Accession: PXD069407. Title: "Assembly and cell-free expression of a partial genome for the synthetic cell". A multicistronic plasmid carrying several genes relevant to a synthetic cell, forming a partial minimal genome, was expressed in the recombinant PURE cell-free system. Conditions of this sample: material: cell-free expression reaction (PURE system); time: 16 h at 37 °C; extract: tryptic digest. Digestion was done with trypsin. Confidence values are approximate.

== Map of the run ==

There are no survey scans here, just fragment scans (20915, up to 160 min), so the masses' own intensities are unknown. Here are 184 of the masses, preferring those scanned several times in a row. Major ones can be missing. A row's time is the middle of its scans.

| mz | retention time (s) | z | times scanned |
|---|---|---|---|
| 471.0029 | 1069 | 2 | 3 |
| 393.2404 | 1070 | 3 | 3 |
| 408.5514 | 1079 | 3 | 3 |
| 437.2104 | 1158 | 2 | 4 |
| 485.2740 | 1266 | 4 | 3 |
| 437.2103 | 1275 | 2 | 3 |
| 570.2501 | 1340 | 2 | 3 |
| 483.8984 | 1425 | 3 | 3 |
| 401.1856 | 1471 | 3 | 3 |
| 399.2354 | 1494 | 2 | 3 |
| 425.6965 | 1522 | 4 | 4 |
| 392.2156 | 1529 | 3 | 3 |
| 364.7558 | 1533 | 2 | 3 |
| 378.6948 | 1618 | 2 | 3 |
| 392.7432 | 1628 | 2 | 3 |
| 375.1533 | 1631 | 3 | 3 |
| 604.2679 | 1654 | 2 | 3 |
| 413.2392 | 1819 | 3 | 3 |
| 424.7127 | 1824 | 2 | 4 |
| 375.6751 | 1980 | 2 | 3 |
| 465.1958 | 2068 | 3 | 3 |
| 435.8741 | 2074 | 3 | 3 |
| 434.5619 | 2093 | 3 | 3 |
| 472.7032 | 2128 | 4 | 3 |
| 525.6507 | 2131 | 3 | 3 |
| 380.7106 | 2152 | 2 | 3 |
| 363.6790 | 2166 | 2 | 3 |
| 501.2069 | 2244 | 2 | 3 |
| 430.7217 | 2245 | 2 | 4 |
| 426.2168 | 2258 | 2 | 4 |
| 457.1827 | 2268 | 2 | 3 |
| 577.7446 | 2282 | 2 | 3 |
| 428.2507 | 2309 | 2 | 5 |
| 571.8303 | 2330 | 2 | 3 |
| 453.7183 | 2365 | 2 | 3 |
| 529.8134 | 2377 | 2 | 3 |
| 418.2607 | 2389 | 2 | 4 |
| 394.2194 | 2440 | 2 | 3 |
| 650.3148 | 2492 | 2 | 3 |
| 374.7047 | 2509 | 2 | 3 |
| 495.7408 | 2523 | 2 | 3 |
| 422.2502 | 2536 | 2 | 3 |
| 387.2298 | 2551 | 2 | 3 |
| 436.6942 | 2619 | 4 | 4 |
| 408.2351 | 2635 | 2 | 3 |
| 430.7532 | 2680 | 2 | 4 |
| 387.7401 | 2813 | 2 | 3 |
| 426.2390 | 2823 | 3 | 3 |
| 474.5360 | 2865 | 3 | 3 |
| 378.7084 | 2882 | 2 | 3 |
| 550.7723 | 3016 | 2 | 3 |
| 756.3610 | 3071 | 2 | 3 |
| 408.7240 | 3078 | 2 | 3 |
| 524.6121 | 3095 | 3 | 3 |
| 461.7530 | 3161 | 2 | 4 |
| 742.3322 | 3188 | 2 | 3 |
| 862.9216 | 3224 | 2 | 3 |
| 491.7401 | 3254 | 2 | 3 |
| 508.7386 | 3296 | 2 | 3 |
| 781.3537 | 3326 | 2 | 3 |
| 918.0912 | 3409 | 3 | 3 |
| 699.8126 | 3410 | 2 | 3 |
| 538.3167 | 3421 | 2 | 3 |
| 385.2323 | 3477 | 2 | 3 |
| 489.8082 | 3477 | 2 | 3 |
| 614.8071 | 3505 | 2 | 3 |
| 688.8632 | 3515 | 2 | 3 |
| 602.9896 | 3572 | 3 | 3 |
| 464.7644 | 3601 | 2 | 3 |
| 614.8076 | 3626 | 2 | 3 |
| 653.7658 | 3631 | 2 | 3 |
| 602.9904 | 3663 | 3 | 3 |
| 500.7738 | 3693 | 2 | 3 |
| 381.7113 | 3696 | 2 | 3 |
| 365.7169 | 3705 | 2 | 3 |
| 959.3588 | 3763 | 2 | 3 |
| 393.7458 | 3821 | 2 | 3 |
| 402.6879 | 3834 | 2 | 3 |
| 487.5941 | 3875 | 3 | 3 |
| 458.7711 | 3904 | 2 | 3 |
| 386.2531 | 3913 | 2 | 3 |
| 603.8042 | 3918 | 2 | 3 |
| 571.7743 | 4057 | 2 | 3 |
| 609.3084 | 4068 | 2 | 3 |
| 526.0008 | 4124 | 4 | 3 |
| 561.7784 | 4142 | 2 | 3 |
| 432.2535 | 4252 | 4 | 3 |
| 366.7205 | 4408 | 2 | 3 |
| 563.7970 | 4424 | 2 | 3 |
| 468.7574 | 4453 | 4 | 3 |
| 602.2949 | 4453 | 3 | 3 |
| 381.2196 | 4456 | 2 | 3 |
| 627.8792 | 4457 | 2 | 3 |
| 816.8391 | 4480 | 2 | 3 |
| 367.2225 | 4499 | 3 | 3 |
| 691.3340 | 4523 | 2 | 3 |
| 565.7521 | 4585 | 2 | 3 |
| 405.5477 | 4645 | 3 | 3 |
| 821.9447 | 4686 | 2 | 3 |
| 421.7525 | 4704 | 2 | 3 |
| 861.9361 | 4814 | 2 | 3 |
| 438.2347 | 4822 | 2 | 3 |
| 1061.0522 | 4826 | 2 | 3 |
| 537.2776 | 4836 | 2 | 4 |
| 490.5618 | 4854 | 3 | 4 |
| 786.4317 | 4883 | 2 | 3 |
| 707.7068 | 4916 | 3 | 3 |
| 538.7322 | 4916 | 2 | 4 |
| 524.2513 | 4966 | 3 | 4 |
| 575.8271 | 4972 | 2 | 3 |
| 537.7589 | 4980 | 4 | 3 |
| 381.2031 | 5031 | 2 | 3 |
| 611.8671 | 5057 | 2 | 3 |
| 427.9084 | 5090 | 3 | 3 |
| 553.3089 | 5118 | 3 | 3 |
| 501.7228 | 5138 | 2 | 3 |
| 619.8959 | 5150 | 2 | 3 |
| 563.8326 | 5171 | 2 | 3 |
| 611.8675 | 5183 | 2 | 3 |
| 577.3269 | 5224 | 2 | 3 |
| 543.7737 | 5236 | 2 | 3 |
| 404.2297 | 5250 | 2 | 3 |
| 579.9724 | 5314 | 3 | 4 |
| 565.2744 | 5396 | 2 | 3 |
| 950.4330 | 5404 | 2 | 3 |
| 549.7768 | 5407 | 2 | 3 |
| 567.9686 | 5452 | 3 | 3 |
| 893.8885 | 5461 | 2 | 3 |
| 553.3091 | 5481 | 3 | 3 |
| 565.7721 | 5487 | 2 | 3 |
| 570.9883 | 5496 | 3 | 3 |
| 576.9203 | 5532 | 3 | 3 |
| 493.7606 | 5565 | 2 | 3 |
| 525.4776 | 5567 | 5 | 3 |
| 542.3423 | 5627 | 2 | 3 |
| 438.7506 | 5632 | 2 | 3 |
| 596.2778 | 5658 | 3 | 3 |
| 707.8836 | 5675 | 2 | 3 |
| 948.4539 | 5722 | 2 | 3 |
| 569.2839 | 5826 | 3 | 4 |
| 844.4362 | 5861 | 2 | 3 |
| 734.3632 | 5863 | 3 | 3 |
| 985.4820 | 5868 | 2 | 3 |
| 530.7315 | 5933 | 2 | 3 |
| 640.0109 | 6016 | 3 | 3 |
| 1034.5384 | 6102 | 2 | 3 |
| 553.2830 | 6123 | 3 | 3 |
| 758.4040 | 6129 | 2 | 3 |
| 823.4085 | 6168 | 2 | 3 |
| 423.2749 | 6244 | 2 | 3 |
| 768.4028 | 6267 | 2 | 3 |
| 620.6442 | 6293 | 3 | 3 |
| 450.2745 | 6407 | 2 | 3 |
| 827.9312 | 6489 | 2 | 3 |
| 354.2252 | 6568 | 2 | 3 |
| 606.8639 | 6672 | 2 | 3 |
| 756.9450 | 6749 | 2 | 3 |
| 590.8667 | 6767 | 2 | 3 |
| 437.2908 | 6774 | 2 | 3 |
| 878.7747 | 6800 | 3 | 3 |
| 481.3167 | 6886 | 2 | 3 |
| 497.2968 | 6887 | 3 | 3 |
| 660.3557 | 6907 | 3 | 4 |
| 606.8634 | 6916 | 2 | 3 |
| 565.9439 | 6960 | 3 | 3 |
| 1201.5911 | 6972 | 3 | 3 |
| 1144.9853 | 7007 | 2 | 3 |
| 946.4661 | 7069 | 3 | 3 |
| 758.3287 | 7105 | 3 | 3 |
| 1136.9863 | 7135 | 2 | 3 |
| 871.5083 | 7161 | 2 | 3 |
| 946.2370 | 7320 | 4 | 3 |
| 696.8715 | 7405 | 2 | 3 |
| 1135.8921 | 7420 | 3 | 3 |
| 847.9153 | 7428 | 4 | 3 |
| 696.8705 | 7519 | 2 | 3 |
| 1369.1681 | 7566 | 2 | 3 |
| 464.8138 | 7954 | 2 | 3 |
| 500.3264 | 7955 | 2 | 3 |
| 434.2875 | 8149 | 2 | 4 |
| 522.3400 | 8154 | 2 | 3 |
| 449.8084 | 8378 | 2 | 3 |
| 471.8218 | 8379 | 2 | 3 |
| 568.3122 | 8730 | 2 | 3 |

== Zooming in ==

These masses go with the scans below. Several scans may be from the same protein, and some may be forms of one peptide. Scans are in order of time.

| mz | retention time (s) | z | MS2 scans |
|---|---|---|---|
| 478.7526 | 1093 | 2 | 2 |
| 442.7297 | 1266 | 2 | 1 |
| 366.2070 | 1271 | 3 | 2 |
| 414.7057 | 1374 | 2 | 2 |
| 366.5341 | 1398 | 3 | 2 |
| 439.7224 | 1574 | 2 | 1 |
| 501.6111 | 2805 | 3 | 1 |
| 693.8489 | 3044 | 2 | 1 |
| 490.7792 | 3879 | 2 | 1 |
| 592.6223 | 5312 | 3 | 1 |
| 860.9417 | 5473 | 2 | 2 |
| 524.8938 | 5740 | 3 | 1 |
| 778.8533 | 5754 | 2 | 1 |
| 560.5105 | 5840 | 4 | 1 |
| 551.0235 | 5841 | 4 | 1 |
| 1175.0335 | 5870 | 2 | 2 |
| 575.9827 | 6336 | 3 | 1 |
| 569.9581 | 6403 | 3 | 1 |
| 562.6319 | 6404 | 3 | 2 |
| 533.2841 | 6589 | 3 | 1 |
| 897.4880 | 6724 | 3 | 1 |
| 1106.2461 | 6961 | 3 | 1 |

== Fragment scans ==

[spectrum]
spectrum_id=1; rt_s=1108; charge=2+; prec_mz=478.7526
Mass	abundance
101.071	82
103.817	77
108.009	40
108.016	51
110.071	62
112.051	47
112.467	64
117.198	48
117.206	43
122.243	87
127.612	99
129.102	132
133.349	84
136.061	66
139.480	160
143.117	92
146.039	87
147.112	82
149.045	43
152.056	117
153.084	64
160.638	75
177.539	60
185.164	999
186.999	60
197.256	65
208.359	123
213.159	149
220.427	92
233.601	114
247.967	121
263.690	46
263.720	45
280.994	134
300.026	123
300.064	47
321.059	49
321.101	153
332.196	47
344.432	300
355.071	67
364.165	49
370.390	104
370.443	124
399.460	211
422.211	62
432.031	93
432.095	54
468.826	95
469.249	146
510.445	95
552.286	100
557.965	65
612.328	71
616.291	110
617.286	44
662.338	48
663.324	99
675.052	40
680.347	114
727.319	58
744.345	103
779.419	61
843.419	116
Proposed sequence: IVQM(+15.99)HANK
Estimated probability: 0.99
Labelled peaks: 147.11 -> y1, 332.20 -> y3, 469.25 -> y4, 616.29 -> y5, 744.35 -> y6, 843.42 -> y7, 422.21 -> y7++, 213.16 -> b2, 129.10 -> y1-H2O, 552.29 -> y5-CH4SO, 680.35 -> y6-CH4SO, 727.32 -> y6-NH3, 364.17 -> y6-NH3++, 779.42 -> y7-CH4SO, 185.16 -> a2, 101.07 -> immonium Q, 110.07 -> immonium H

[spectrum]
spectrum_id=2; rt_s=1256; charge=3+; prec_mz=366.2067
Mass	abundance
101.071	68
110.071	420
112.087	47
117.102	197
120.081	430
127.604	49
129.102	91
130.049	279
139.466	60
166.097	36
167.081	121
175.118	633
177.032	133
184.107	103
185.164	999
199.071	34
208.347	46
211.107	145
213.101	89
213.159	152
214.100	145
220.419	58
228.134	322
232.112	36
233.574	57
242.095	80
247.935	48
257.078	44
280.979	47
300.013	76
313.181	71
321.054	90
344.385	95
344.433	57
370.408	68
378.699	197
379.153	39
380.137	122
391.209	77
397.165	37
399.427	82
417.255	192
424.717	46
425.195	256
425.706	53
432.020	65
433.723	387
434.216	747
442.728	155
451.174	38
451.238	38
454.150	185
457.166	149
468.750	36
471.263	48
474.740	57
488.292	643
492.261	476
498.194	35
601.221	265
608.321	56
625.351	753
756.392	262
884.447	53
Against scan 1, this peptide measures about 140.11 Da heavier. Recurring here: that scan's b2. Shifted by that mass, divided by the ion's charge: scan 1's y5 to 756.39 (y6 here), y6 to 884.45 (y7 here), y7++ to 492.26 (y8++ here).
Proposed sequence: IVQMHANKR
Estimated probability: 0.99
Labelled peaks: 175.12 -> y1, 417.26 -> y3, 488.29 -> y4, 625.35 -> y5, 313.18 -> y5++, 756.39 -> y6, 378.70 -> y6++, 884.45 -> y7, 442.73 -> y7++, 492.26 -> y8++, 213.16 -> b2, 471.26 -> y4-NH3, 608.32 -> y5-NH3, 434.22 -> y7-NH3++, 185.16 -> a2, 228.13 -> VQ internal, 397.17 -> QMH internal, 451.24 -> HANK internal, 101.07 -> immonium Q, 110.07 -> immonium H, 112.09 -> immonium R-NH3

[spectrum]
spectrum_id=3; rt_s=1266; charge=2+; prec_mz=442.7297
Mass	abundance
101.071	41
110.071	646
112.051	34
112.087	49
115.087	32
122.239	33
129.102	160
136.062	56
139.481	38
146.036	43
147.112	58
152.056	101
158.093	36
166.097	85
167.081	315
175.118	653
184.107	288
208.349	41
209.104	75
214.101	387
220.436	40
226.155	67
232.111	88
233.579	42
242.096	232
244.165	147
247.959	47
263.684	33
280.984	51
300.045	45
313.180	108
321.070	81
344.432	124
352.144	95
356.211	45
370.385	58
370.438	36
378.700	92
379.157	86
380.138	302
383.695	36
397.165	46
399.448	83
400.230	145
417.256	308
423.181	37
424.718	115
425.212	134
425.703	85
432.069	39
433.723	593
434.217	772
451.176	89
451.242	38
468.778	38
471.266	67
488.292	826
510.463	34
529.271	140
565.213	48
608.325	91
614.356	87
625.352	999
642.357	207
Relative to scan 2, this peptide measures about 212.15 Da lighter. Shared peaks include scan 2's y1, y3, y4, y5, y5++ and y6++.
Proposed sequence: QMHANKR
Estimated probability: 0.99
Labelled peaks: 175.12 -> y1, 417.26 -> y3, 488.29 -> y4, 625.35 -> y5, 313.18 -> y5++, 378.70 -> y6++, 397.17 -> b3, 158.09 -> y1-NH3, 400.23 -> y3-NH3, 471.27 -> y4-NH3, 608.33 -> y5-NH3, 242.10 -> b2-H2O, 379.16 -> b3-H2O, 380.14 -> b3-NH3, 451.18 -> b4-NH3, 565.21 -> b5-NH3, 101.07 -> a1, 232.11 -> a2, 433.72 -> p-H2O++, 434.22 -> p-NH3++, 209.10 -> HA internal, 451.24 -> HANK internal, 110.07 -> immonium H, 112.09 -> immonium R-NH3

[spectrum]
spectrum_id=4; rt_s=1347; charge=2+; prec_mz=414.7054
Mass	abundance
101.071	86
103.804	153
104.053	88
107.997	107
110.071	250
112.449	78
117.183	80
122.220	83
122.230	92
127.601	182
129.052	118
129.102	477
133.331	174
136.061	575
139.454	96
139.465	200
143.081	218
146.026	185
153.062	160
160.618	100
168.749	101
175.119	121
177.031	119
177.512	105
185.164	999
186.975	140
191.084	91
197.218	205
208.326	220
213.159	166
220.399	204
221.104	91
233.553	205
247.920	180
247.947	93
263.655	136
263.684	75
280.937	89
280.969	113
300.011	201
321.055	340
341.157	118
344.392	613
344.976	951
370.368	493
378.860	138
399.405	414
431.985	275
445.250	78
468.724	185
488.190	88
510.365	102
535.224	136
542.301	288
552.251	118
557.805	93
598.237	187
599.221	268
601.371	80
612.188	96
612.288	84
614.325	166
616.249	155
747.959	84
Proposed sequence: IVQM(+15.99)HAN
Estimated probability: 0.45
Close rivals: other (0.55)
Labelled peaks: 341.16 -> y3, 488.19 -> y4, 616.25 -> y5, 213.16 -> b2, 552.25 -> y5-CH4SO, 599.22 -> y5-NH3, 185.16 -> a2, 101.07 -> immonium Q, 104.05 -> immonium M, 110.07 -> immonium H

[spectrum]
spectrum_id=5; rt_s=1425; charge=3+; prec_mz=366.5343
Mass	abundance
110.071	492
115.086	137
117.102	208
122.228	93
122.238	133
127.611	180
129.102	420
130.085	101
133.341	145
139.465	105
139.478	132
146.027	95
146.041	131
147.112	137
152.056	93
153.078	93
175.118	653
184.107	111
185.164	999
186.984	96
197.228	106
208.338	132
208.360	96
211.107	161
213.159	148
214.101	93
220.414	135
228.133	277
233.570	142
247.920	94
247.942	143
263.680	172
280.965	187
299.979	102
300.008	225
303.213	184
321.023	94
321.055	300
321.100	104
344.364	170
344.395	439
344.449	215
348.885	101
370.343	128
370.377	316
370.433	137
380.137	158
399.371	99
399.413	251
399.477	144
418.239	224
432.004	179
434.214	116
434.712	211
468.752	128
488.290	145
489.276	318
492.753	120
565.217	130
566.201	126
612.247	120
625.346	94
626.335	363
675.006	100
Compared with scan 2, this peptide measures about 0.98 Da heavier. The peaks in common include scan 2's b2 and y1. Moved by the same mass, divided by the ion's charge: that scan's y3 to 418.24, y4 to 489.28, y5 to 626.34, y8++ to 492.75.
Proposed sequence: IVQMHAN(+0.98)KR
Estimated probability: 0.98
Labelled peaks: 175.12 -> y1, 303.21 -> y2, 418.24 -> y3, 489.28 -> y4, 626.34 -> y5, 492.75 -> y8++, 213.16 -> b2, 185.16 -> a2, 110.07 -> immonium H

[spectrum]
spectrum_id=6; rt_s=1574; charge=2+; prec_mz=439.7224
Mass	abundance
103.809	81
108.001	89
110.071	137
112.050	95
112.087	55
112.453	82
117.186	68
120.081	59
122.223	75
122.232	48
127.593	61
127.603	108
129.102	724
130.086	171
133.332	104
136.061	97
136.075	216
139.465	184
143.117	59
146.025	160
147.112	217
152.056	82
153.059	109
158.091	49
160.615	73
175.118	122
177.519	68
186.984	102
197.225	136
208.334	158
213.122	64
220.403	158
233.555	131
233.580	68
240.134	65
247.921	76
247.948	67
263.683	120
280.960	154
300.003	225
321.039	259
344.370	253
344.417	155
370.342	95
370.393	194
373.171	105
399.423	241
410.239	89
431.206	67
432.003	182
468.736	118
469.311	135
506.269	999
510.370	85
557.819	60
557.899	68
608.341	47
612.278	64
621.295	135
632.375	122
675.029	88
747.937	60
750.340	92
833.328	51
Proposed sequence: KEDPSFR
Estimated probability: 0.95
Labelled peaks: 175.12 -> y1, 506.27 -> y4, 621.30 -> y5, 750.34 -> y6, 373.17 -> b3, 158.09 -> y1-NH3, 240.13 -> b2-H2O, 431.21 -> p-NH3++, 112.09 -> immonium R-NH3, 120.08 -> immonium F

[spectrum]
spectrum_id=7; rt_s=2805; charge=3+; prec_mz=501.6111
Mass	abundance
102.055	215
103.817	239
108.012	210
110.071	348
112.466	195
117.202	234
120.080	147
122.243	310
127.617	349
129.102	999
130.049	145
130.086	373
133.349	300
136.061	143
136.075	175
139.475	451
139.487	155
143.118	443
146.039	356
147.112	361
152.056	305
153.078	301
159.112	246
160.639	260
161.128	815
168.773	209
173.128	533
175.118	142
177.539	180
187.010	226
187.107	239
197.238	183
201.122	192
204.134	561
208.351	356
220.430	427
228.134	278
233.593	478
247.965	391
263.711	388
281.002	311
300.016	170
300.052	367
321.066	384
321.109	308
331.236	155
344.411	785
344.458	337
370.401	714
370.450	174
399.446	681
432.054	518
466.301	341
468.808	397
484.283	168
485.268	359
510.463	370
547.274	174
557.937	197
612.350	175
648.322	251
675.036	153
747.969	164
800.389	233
Proposed sequence: ETIRQKVTDVEGK
Estimated probability: 0.90
Labelled peaks: 147.11 -> y1, 204.13 -> y2, 547.27 -> y5, 648.32 -> y6, 129.10 -> y1-H2O, 130.09 -> y1-NH3, 187.11 -> y2-NH3, 102.06 -> a1

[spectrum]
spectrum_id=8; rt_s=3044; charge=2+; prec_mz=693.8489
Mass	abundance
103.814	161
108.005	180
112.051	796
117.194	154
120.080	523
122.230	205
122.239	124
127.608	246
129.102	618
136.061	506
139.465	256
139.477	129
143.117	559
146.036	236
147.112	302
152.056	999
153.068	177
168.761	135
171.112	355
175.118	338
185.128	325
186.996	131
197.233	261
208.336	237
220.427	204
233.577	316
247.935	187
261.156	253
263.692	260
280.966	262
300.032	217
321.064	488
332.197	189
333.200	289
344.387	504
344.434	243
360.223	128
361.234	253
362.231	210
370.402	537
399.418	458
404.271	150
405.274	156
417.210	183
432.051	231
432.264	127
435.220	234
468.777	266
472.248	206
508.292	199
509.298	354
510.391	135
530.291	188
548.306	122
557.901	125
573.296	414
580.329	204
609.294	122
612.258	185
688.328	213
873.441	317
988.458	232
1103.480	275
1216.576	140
Proposed sequence: GILDDGKDTPAER
Estimated probability: 0.99
Labelled peaks: 175.12 -> y1, 472.25 -> y4, 573.30 -> y5, 688.33 -> y6, 873.44 -> y8, 988.46 -> y9, 1103.48 -> y10, 1216.58 -> y11, 171.11 -> b2, 143.12 -> a2

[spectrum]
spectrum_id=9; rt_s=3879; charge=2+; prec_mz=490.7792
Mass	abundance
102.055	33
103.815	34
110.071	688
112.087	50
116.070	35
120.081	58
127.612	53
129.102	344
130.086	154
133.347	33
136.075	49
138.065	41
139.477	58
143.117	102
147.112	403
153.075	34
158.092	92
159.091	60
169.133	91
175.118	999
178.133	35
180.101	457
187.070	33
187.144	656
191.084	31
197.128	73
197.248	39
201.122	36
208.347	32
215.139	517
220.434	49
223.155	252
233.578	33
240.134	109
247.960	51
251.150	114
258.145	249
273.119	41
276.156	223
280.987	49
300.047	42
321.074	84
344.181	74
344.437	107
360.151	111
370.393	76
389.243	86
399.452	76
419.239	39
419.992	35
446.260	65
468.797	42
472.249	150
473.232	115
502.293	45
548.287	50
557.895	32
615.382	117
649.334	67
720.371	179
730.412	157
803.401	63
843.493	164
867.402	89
Proposed sequence: HLDIIVDR
Estimated probability: 0.99
Labelled peaks: 175.12 -> y1, 502.29 -> y4, 615.38 -> y5, 730.41 -> y6, 843.49 -> y7, 251.15 -> b2, 240.13 -> b4++, 158.09 -> y1-NH3, 273.12 -> y2-NH3, 223.16 -> a2, 110.07 -> immonium H, 112.09 -> immonium R-NH3

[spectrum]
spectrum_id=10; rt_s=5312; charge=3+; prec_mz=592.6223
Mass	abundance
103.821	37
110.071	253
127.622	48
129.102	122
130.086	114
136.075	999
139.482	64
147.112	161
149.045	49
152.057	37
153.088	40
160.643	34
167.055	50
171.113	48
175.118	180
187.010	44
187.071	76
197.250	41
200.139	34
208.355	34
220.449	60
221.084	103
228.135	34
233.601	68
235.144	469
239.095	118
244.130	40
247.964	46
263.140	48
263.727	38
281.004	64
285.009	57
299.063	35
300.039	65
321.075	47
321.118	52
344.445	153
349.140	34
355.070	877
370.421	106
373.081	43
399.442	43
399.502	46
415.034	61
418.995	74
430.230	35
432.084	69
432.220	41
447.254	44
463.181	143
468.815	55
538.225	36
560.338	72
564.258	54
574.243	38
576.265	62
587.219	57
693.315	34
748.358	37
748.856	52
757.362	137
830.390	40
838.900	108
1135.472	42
Proposed sequence: VYSGVVNSGDTVLNSVK with a calcium ion in place of two protons (+37.947 Da); the site is not settled
Estimated probability: 0.40
Close rivals: other (0.60)
Labelled peaks: 147.11 -> y1, 447.25 -> y4, 560.34 -> y5, 757.36 -> y15++, 838.90 -> y16++, 263.14 -> b2, 129.10 -> y1-H2O, 130.09 -> y1-NH3, 430.23 -> y4-NH3, 748.36 -> y15-H2O++, 748.86 -> y15-NH3++, 830.39 -> y16-NH3++, 235.14 -> a2, 244.13 -> SGV internal, 136.08 -> immonium Y

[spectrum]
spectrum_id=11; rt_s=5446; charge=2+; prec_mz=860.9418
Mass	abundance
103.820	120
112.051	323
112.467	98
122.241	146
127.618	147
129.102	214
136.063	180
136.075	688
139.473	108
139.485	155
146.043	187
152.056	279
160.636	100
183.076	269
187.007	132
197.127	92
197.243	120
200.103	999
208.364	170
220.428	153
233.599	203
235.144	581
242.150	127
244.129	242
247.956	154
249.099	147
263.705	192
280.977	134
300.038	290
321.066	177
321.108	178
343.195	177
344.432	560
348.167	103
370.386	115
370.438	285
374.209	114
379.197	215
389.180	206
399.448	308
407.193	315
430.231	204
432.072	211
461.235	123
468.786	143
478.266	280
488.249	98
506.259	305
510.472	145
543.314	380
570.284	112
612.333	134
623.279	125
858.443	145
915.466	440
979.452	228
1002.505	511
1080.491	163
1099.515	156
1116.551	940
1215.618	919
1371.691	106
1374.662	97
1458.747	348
Proposed sequence: VYSGVVNSGDTVLN(-17.03)SVK
Estimated probability: 0.70
Close rivals: other (0.30)
Labelled peaks: 430.23 -> y4, 543.31 -> y5, 858.44 -> y8, 915.47 -> y9, 1002.51 -> y10, 1116.55 -> y11, 1215.62 -> y12, 1371.69 -> y14, 1458.75 -> y15, 407.19 -> b4, 506.26 -> b5, 129.10 -> y1-H2O, 1099.52 -> y11-NH3, 389.18 -> b4-H2O, 488.25 -> b5-H2O, 235.14 -> a2, 379.20 -> a4, 478.27 -> a5, 244.13 -> SGV internal, 343.20 -> SGVV internal, 136.08 -> immonium Y

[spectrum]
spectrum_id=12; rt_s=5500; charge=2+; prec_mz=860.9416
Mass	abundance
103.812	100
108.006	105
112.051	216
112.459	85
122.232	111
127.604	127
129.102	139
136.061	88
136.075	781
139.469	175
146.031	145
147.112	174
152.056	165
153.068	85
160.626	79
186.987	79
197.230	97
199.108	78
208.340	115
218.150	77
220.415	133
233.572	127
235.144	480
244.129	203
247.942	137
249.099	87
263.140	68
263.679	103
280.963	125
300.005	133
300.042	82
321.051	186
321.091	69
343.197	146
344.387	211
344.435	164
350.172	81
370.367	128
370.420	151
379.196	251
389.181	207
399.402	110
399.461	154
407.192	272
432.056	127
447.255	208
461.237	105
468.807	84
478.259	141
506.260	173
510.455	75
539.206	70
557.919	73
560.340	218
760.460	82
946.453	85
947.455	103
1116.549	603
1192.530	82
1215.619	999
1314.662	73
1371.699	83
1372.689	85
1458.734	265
Proposed sequence: VYSGVVN(-17.03)SGDTVLNSVK
Estimated probability: 0.70
Close rivals: other (0.30)
Labelled peaks: 147.11 -> y1, 447.26 -> y4, 560.34 -> y5, 760.46 -> y7, 1116.55 -> y11, 1215.62 -> y12, 1371.70 -> y14, 1458.73 -> y15, 263.14 -> b2, 350.17 -> b3, 407.19 -> b4, 506.26 -> b5, 129.10 -> y1-H2O, 389.18 -> b4-H2O, 235.14 -> a2, 379.20 -> a4, 244.13 -> SGV internal, 343.20 -> SGVV internal, 136.08 -> immonium Y

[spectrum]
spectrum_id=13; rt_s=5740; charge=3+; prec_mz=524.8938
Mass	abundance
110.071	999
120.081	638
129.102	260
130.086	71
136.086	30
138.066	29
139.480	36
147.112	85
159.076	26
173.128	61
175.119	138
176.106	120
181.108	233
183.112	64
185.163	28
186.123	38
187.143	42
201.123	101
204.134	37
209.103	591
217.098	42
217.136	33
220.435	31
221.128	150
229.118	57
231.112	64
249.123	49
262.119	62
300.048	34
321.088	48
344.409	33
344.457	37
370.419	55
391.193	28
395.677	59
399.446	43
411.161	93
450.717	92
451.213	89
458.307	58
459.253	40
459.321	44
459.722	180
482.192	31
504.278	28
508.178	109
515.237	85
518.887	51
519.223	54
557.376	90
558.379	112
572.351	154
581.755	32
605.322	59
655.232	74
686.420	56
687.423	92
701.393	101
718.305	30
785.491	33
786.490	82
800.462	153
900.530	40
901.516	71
Proposed sequence: no reliable match

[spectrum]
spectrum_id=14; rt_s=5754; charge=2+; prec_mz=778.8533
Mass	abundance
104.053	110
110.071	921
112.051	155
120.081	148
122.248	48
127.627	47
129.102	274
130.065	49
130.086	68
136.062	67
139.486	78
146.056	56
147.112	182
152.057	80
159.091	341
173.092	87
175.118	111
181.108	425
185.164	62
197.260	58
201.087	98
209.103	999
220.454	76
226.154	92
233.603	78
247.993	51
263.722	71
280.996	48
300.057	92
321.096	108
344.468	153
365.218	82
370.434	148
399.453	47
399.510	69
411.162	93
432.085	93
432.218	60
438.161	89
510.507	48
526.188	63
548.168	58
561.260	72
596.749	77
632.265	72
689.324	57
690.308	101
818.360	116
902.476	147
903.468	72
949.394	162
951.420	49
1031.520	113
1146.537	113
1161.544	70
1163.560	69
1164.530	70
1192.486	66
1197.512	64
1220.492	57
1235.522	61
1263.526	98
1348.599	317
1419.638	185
Proposed sequence: HASDDEPFSALAFK with a sodium ion in place of a proton (+21.982 Da); the site is not settled
Estimated probability: 0.90
Labelled peaks: 147.11 -> y1, 365.22 -> y3, 1031.52 -> y9, 1146.54 -> y10, 1348.60 -> y12, 1419.64 -> y13, 209.10 -> b2, 411.16 -> b4, 526.19 -> b5, 1192.49 -> b11, 596.75 -> b11++, 1263.53 -> b12, 632.27 -> b12++, 129.10 -> y1-H2O, 130.09 -> y1-NH3, 181.11 -> a2, 1235.52 -> a12, 110.07 -> immonium H, 120.08 -> immonium F

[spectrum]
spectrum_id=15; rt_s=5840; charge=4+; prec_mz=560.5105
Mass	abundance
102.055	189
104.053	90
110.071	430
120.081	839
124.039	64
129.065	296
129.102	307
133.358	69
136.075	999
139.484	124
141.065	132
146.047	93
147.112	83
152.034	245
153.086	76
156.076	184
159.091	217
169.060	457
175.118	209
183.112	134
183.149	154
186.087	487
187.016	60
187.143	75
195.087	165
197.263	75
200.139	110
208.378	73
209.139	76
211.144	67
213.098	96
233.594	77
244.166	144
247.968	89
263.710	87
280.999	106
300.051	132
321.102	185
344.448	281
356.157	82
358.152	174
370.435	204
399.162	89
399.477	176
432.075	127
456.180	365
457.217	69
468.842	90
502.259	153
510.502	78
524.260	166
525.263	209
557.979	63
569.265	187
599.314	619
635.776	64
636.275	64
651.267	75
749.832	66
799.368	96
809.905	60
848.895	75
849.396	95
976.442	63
Proposed sequence: GQYGHVVIDMYPLEPGSNPK, carrying a calcium ion in place of two protons (+37.947 Da) at an undetermined site
Estimated probability: 0.90
Labelled peaks: 147.11 -> y1, 244.17 -> y2, 502.26 -> y5, 599.31 -> y6, 976.44 -> y9, 635.78 -> y11++, 749.83 -> y13++, 799.37 -> y14++, 848.90 -> y15++, 186.09 -> b2, 129.10 -> y1-H2O, 169.06 -> b2-NH3, 356.16 -> PGSN internal, 358.15 -> YGH internal, 457.22 -> YGHV internal, 104.05 -> immonium M, 110.07 -> immonium H, 136.08 -> immonium Y, 636.28 -> y11++ iso1, 849.40 -> y15++ iso1

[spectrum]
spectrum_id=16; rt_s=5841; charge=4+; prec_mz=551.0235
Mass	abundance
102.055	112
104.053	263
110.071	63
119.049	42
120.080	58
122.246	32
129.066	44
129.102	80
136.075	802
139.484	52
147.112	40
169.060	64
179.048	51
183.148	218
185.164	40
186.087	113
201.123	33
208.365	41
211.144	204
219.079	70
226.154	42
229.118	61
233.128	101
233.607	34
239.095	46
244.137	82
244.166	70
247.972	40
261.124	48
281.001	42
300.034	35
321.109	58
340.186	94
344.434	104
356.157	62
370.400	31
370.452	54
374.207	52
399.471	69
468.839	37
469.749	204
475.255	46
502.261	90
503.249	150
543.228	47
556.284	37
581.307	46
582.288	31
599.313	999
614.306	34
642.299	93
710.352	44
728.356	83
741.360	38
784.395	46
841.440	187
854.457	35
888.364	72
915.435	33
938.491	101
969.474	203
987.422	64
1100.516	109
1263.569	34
Against scan 15, this peptide measures about 37.95 Da lighter. Shared peaks include scan 15's b2, y1, y2, y5 and y6. Shifted by that mass: that scan's y9 to 938.49.
Proposed sequence: GQYGHVVIDMYPLEPGSNPK
Estimated probability: 0.99
Labelled peaks: 147.11 -> y1, 244.17 -> y2, 502.26 -> y5, 599.31 -> y6, 728.36 -> y7, 841.44 -> y8, 938.49 -> y9, 469.75 -> y9++, 186.09 -> b2, 543.23 -> b5, 642.30 -> b6, 741.36 -> b7, 854.46 -> b8, 969.47 -> b9, 1100.52 -> b10, 1263.57 -> b11, 129.10 -> y1-H2O, 226.15 -> y2-H2O, 581.31 -> y6-H2O, 582.29 -> y6-NH3, 710.35 -> y7-H2O, 169.06 -> b2-NH3, 614.31 -> a6, 183.15 -> PL-CO internal, 201.12 -> ID-CO internal, 211.14 -> PL internal, 229.12 -> ID internal, 233.13 -> YP-CO internal, 261.12 -> YP internal, 340.19 -> PLE internal, 356.16 -> PGSN internal, 374.21 -> YPL internal, 503.25 -> YPLE internal, 102.06 -> immonium E, 104.05 -> immonium M, 110.07 -> immonium H, 136.08 -> immonium Y

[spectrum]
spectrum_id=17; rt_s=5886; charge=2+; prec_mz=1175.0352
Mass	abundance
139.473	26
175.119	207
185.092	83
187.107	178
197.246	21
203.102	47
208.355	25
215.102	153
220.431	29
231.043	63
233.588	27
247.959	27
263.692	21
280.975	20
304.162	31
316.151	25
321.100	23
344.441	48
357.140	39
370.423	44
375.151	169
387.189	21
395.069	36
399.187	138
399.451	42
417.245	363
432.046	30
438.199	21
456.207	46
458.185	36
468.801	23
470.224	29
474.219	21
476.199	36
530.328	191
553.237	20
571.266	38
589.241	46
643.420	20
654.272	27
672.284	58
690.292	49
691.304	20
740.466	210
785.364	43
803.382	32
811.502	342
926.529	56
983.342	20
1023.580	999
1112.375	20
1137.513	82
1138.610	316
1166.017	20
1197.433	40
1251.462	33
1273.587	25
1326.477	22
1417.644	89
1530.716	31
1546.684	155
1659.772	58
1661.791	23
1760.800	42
Proposed sequence: DVTTGDTLC(+305.07)DPDAPIILER
Estimated probability: 0.90
Labelled peaks: 175.12 -> y1, 304.16 -> y2, 417.25 -> y3, 530.33 -> y4, 643.42 -> y5, 740.47 -> y6, 811.50 -> y7, 926.53 -> y8, 1023.58 -> y9, 1138.61 -> y10, 1546.68 -> y11, 1659.77 -> y12, 1760.80 -> y13, 215.10 -> b2, 316.15 -> b3, 474.22 -> b5, 589.24 -> b6, 690.29 -> b7, 803.38 -> b8, 1326.48 -> b10, 399.19 -> b4-H2O, 456.21 -> b5-H2O, 672.28 -> b7-H2O, 785.36 -> b8-H2O, 187.11 -> a2, 1166.02 -> p-H2O++, 185.09 -> TT-H2O internal, 203.10 -> TT internal, 375.15 -> TTGD internal, 387.19 -> GDTL internal

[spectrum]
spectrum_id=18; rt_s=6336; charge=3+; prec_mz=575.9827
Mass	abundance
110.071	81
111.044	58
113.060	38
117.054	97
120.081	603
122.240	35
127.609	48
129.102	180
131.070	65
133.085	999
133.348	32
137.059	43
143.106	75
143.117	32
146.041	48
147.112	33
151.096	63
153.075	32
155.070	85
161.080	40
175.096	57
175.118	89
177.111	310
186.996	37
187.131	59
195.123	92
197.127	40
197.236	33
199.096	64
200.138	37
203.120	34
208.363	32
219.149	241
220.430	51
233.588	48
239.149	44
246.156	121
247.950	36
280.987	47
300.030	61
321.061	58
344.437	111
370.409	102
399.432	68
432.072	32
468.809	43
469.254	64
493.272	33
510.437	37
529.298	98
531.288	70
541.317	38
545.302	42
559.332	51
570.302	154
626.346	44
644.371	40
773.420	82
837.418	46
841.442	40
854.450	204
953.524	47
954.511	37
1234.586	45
Proposed sequence: KIATDPFVGNLTFFR
Estimated probability: 0.99
Labelled peaks: 175.12 -> y1, 469.25 -> y3, 570.30 -> y4, 854.45 -> y7, 953.52 -> y8, 529.30 -> b5, 626.35 -> b6, 773.42 -> b7, 837.42 -> y7-NH3, 120.08 -> immonium F

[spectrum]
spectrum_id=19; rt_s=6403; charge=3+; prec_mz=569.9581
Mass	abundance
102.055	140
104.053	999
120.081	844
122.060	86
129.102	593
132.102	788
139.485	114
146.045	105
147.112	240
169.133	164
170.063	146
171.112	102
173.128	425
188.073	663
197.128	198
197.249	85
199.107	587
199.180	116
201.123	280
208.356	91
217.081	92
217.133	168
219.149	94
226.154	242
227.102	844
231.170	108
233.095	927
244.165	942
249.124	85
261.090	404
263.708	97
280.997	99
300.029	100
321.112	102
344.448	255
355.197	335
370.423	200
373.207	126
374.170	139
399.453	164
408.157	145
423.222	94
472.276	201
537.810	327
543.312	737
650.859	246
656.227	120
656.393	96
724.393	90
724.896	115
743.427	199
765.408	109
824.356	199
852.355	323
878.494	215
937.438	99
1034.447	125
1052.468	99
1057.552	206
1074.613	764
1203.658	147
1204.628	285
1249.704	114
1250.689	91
Proposed sequence: MEFPEPVISIAVEPK with a sodium ion in place of a proton (+21.982 Da) (unlocalised)
Estimated probability: 0.90
Labelled peaks: 147.11 -> y1, 244.17 -> y2, 373.21 -> y3, 472.28 -> y4, 543.31 -> y5, 656.39 -> y6, 743.43 -> y7, 1203.66 -> y11, 650.86 -> y12++, 724.39 -> y13++, 261.09 -> b2, 408.16 -> b3, 656.23 -> b5, 852.36 -> b7, 1052.47 -> b9, 129.10 -> y1-H2O, 226.15 -> y2-H2O, 355.20 -> y3-H2O, 233.10 -> a2, 824.36 -> a7, 169.13 -> PV-CO internal, 171.11 -> AV internal, 173.13 -> IS-CO internal, 197.13 -> PV internal, 199.11 -> EP-CO internal, 201.12 -> IS internal, 227.10 -> EP internal, 374.17 -> EFP internal, 102.06 -> immonium E, 104.05 -> immonium M, 120.08 -> immonium F, 724.90 -> y13++ iso1

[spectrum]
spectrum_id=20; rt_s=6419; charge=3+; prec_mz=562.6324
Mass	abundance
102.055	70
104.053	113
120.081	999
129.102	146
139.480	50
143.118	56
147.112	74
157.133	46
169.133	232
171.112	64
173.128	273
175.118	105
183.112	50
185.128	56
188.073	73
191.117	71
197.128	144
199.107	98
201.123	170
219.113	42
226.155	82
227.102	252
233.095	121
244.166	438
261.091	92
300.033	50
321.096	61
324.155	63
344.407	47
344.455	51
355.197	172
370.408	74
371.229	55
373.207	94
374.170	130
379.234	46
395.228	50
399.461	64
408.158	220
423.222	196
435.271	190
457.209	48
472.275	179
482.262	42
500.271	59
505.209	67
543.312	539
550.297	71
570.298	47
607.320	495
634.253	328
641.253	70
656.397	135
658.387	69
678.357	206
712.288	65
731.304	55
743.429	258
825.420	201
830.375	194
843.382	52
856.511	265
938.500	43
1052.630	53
Relative to scan 19, the neutral mass is about 21.98 Da lighter. Recurring here: that scan's b3, y1, y2, y3, y4, y5, y6 and y7. Moved by the same mass: that scan's b5 to 634.25, b7 to 830.38.
Proposed sequence: MEFPEPVISIAVEPK
Estimated probability: 0.99
Labelled peaks: 147.11 -> y1, 244.17 -> y2, 373.21 -> y3, 472.28 -> y4, 543.31 -> y5, 656.40 -> y6, 743.43 -> y7, 856.51 -> y8, 1052.63 -> y10, 261.09 -> b2, 408.16 -> b3, 505.21 -> b4, 634.25 -> b5, 731.30 -> b6, 830.38 -> b7, 129.10 -> y1-H2O, 226.16 -> y2-H2O, 355.20 -> y3-H2O, 233.10 -> a2, 143.12 -> AV-CO internal, 157.13 -> IA-CO internal, 169.13 -> PV-CO internal, 171.11 -> AV internal, 173.13 -> IS-CO internal, 183.11 -> IS-H2O internal, 185.13 -> IA internal, 197.13 -> PV internal, 199.11 -> PE-CO internal, 201.12 -> IS internal, 227.10 -> PE internal, 324.16 -> PEP internal, 371.23 -> SIAV internal, 374.17 -> EFP internal, 423.22 -> PEPV internal, 102.06 -> immonium E, 104.05 -> immonium M, 120.08 -> immonium F

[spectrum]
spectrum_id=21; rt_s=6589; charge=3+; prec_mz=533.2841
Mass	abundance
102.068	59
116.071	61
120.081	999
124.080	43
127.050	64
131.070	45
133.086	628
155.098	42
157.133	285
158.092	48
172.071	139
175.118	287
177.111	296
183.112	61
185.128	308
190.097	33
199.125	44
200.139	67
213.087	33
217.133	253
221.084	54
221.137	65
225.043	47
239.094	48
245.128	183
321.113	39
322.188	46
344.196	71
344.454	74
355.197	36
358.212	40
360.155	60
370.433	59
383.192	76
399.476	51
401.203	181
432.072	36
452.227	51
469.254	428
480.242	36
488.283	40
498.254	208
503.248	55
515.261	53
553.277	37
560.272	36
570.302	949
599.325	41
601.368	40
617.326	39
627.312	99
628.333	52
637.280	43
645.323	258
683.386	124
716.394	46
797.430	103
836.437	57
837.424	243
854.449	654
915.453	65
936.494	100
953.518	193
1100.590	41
Relative to scan 18, the neutral mass is about 128.10 Da lighter. Recurring here: that scan's y1, y3, y4, y7 and y8. Shifted by that mass: that scan's b5 to 401.20 (b4 here), b6 to 498.25 (b5 here), b7 to 645.32 (b6 here).
Proposed sequence: IATDPFVGNLTFFR
Estimated probability: 0.99
Labelled peaks: 175.12 -> y1, 322.19 -> y2, 469.25 -> y3, 570.30 -> y4, 683.39 -> y5, 797.43 -> y6, 854.45 -> y7, 953.52 -> y8, 1100.59 -> y9, 599.33 -> y10++, 185.13 -> b2, 401.20 -> b4, 498.25 -> b5, 645.32 -> b6, 915.45 -> b9, 158.09 -> y1-NH3, 452.23 -> y3-NH3, 553.28 -> y4-NH3, 836.44 -> y7-H2O, 837.42 -> y7-NH3, 936.49 -> y8-NH3, 383.19 -> b4-H2O, 480.24 -> b5-H2O, 627.31 -> b6-H2O, 157.13 -> a2, 617.33 -> a6, 172.07 -> GN internal, 213.09 -> DP internal, 217.13 -> PF-CO internal, 245.13 -> PF internal, 344.20 -> PFV internal, 360.16 -> DPF internal, 515.26 -> PFVGN internal, 120.08 -> immonium F
Probably mixed in: HNAGAWFVDLLAER, 3+, precursor 533.61. Ions: 488.28 -> y4, 601.37 -> y5, 637.28 -> b6, 716.39 -> y6

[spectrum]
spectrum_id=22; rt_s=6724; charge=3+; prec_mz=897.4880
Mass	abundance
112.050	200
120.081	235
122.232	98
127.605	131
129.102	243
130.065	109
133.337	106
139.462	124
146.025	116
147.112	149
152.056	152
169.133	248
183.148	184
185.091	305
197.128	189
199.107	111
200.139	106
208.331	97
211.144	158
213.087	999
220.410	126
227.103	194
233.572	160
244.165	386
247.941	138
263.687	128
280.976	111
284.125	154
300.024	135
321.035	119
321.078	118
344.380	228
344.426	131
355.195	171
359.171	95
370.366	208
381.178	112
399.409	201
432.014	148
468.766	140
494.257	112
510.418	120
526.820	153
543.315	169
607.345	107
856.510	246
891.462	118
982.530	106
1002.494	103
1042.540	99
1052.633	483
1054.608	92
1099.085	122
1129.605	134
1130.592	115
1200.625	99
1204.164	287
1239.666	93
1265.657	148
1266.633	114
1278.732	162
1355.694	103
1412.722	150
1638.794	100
Against scan 20, this peptide measures about 1004.57 Da heavier. The peaks in common include scan 20's y1, y2, y5, y8 and y10. Moved by the same mass: that scan's b2 to 1265.66 (b11 here), b3 to 1412.72 (b12 here), b5 to 1638.79 (b14 here).
Proposed sequence: PDAPIILERMEFPEPVISIAVEPK
Estimated probability: 0.99
Labelled peaks: 147.11 -> y1, 244.17 -> y2, 543.32 -> y5, 856.51 -> y8, 1052.63 -> y10, 526.82 -> y10++, 1278.73 -> y12, 1042.54 -> y18++, 1099.09 -> y19++, 1204.16 -> y21++, 1239.67 -> y22++, 213.09 -> b2, 284.13 -> b3, 381.18 -> b4, 494.26 -> b5, 607.35 -> b6, 1265.66 -> b11, 1412.72 -> b12, 1638.79 -> b14, 129.10 -> y1-H2O, 355.20 -> y3-H2O, 185.09 -> a2, 169.13 -> PV-CO internal, 183.15 -> PI-CO internal, 197.13 -> PV internal, 199.11 -> PE-CO internal, 211.14 -> PI internal, 227.10 -> PE internal, 120.08 -> immonium F

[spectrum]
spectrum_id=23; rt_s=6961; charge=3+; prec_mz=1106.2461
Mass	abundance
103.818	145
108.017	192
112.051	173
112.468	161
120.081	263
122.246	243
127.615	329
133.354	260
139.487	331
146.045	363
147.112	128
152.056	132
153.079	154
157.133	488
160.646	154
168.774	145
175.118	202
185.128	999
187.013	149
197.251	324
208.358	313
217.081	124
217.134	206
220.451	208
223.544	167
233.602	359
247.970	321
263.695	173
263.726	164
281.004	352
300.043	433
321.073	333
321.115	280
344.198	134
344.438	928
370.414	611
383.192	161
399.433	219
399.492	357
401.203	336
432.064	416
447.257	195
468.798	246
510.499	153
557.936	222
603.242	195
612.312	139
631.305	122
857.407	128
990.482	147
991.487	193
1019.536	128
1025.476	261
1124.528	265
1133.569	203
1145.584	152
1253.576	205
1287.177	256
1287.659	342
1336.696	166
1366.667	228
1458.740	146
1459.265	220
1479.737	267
Against scan 21, this peptide measures about 1718.89 Da heavier. The peaks in common include that scan's b2 and b4. Moved by the same mass, divided by the ion's charge: scan 21's y10++ to 1458.74 (y27++ here).
Proposed sequence: IATDPFVGNLTFFRVYSGVVNSGDTVLNSVK
Estimated probability: 0.90
Labelled peaks: 147.11 -> y1, 447.26 -> y4, 1019.54 -> y10, 1133.57 -> y11, 1287.18 -> y24++, 1336.70 -> y25++, 1458.74 -> y27++, 185.13 -> b2, 401.20 -> b4, 383.19 -> b4-H2O, 157.13 -> a2, 344.20 -> PFV internal, 120.08 -> immonium F

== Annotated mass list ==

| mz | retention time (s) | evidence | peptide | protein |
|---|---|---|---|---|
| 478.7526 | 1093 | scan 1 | IVQM(+15.99)HANK | fusA |
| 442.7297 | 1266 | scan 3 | QMHANKR | fusA |
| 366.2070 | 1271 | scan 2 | IVQMHANKR | fusA |
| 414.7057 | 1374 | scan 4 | IVQM(+15.99)HAN (only a guess) | fusA, if the peptide is right |
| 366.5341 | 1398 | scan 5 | IVQMHAN(+0.98)KR | fusA |
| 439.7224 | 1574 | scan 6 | KEDPSFR | fusA |
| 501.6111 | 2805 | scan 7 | ETIRQKVTDVEGK | fusA |
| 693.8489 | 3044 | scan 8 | GILDDGKDTPAER | fusA |
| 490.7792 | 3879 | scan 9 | HLDIIVDR | fusA |
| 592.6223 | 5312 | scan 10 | VYSGVVNSGDTVLNSVK and a calcium ion in place of two protons (+37.947 Da), position not fixed by the fragments (only a guess) | fusA, if the peptide is right |
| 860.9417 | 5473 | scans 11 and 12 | VYSGVVNSGDTVLN(-17.03)SVK (uncertain) | fusA, if the peptide is right |
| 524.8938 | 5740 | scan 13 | not assigned | - |
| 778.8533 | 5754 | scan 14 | HASDDEPFSALAFK with a sodium ion in place of a proton (+21.982 Da); the site is not settled | fusA |
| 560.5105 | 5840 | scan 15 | GQYGHVVIDMYPLEPGSNPK with a calcium ion in place of two protons (+37.947 Da) (unlocalised) | fusA |
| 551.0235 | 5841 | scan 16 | GQYGHVVIDMYPLEPGSNPK | fusA |
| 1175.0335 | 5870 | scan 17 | DVTTGDTLC(+305.07)DPDAPIILER | fusA |
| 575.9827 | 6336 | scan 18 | KIATDPFVGNLTFFR | fusA |
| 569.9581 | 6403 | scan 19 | MEFPEPVISIAVEPK plus a sodium ion in place of a proton (+21.982 Da), site not determined | fusA |
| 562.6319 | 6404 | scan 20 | MEFPEPVISIAVEPK | fusA |
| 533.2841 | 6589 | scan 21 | IATDPFVGNLTFFR | fusA |
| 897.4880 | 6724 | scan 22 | PDAPIILERMEFPEPVISIAVEPK | fusA |
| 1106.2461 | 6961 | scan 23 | IATDPFVGNLTFFRVYSGVVNSGDTVLNSVK | fusA |

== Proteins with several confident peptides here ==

- Scans 1, 2, 3, 5, 6, 7, 8, 9, 14, 15, 16, 17, 18, 19, 20, 21, 22 and 23: 15 peptides of Elongation factor G (fusA, P0A6N0, Escherichia coli). These scans cover residues 297-354, 363-371, 390-423, 440-446, 465-472, 492-504 and 513-532 of its 704 residues. Scans 4, 10, 11 and 12 may belong here too.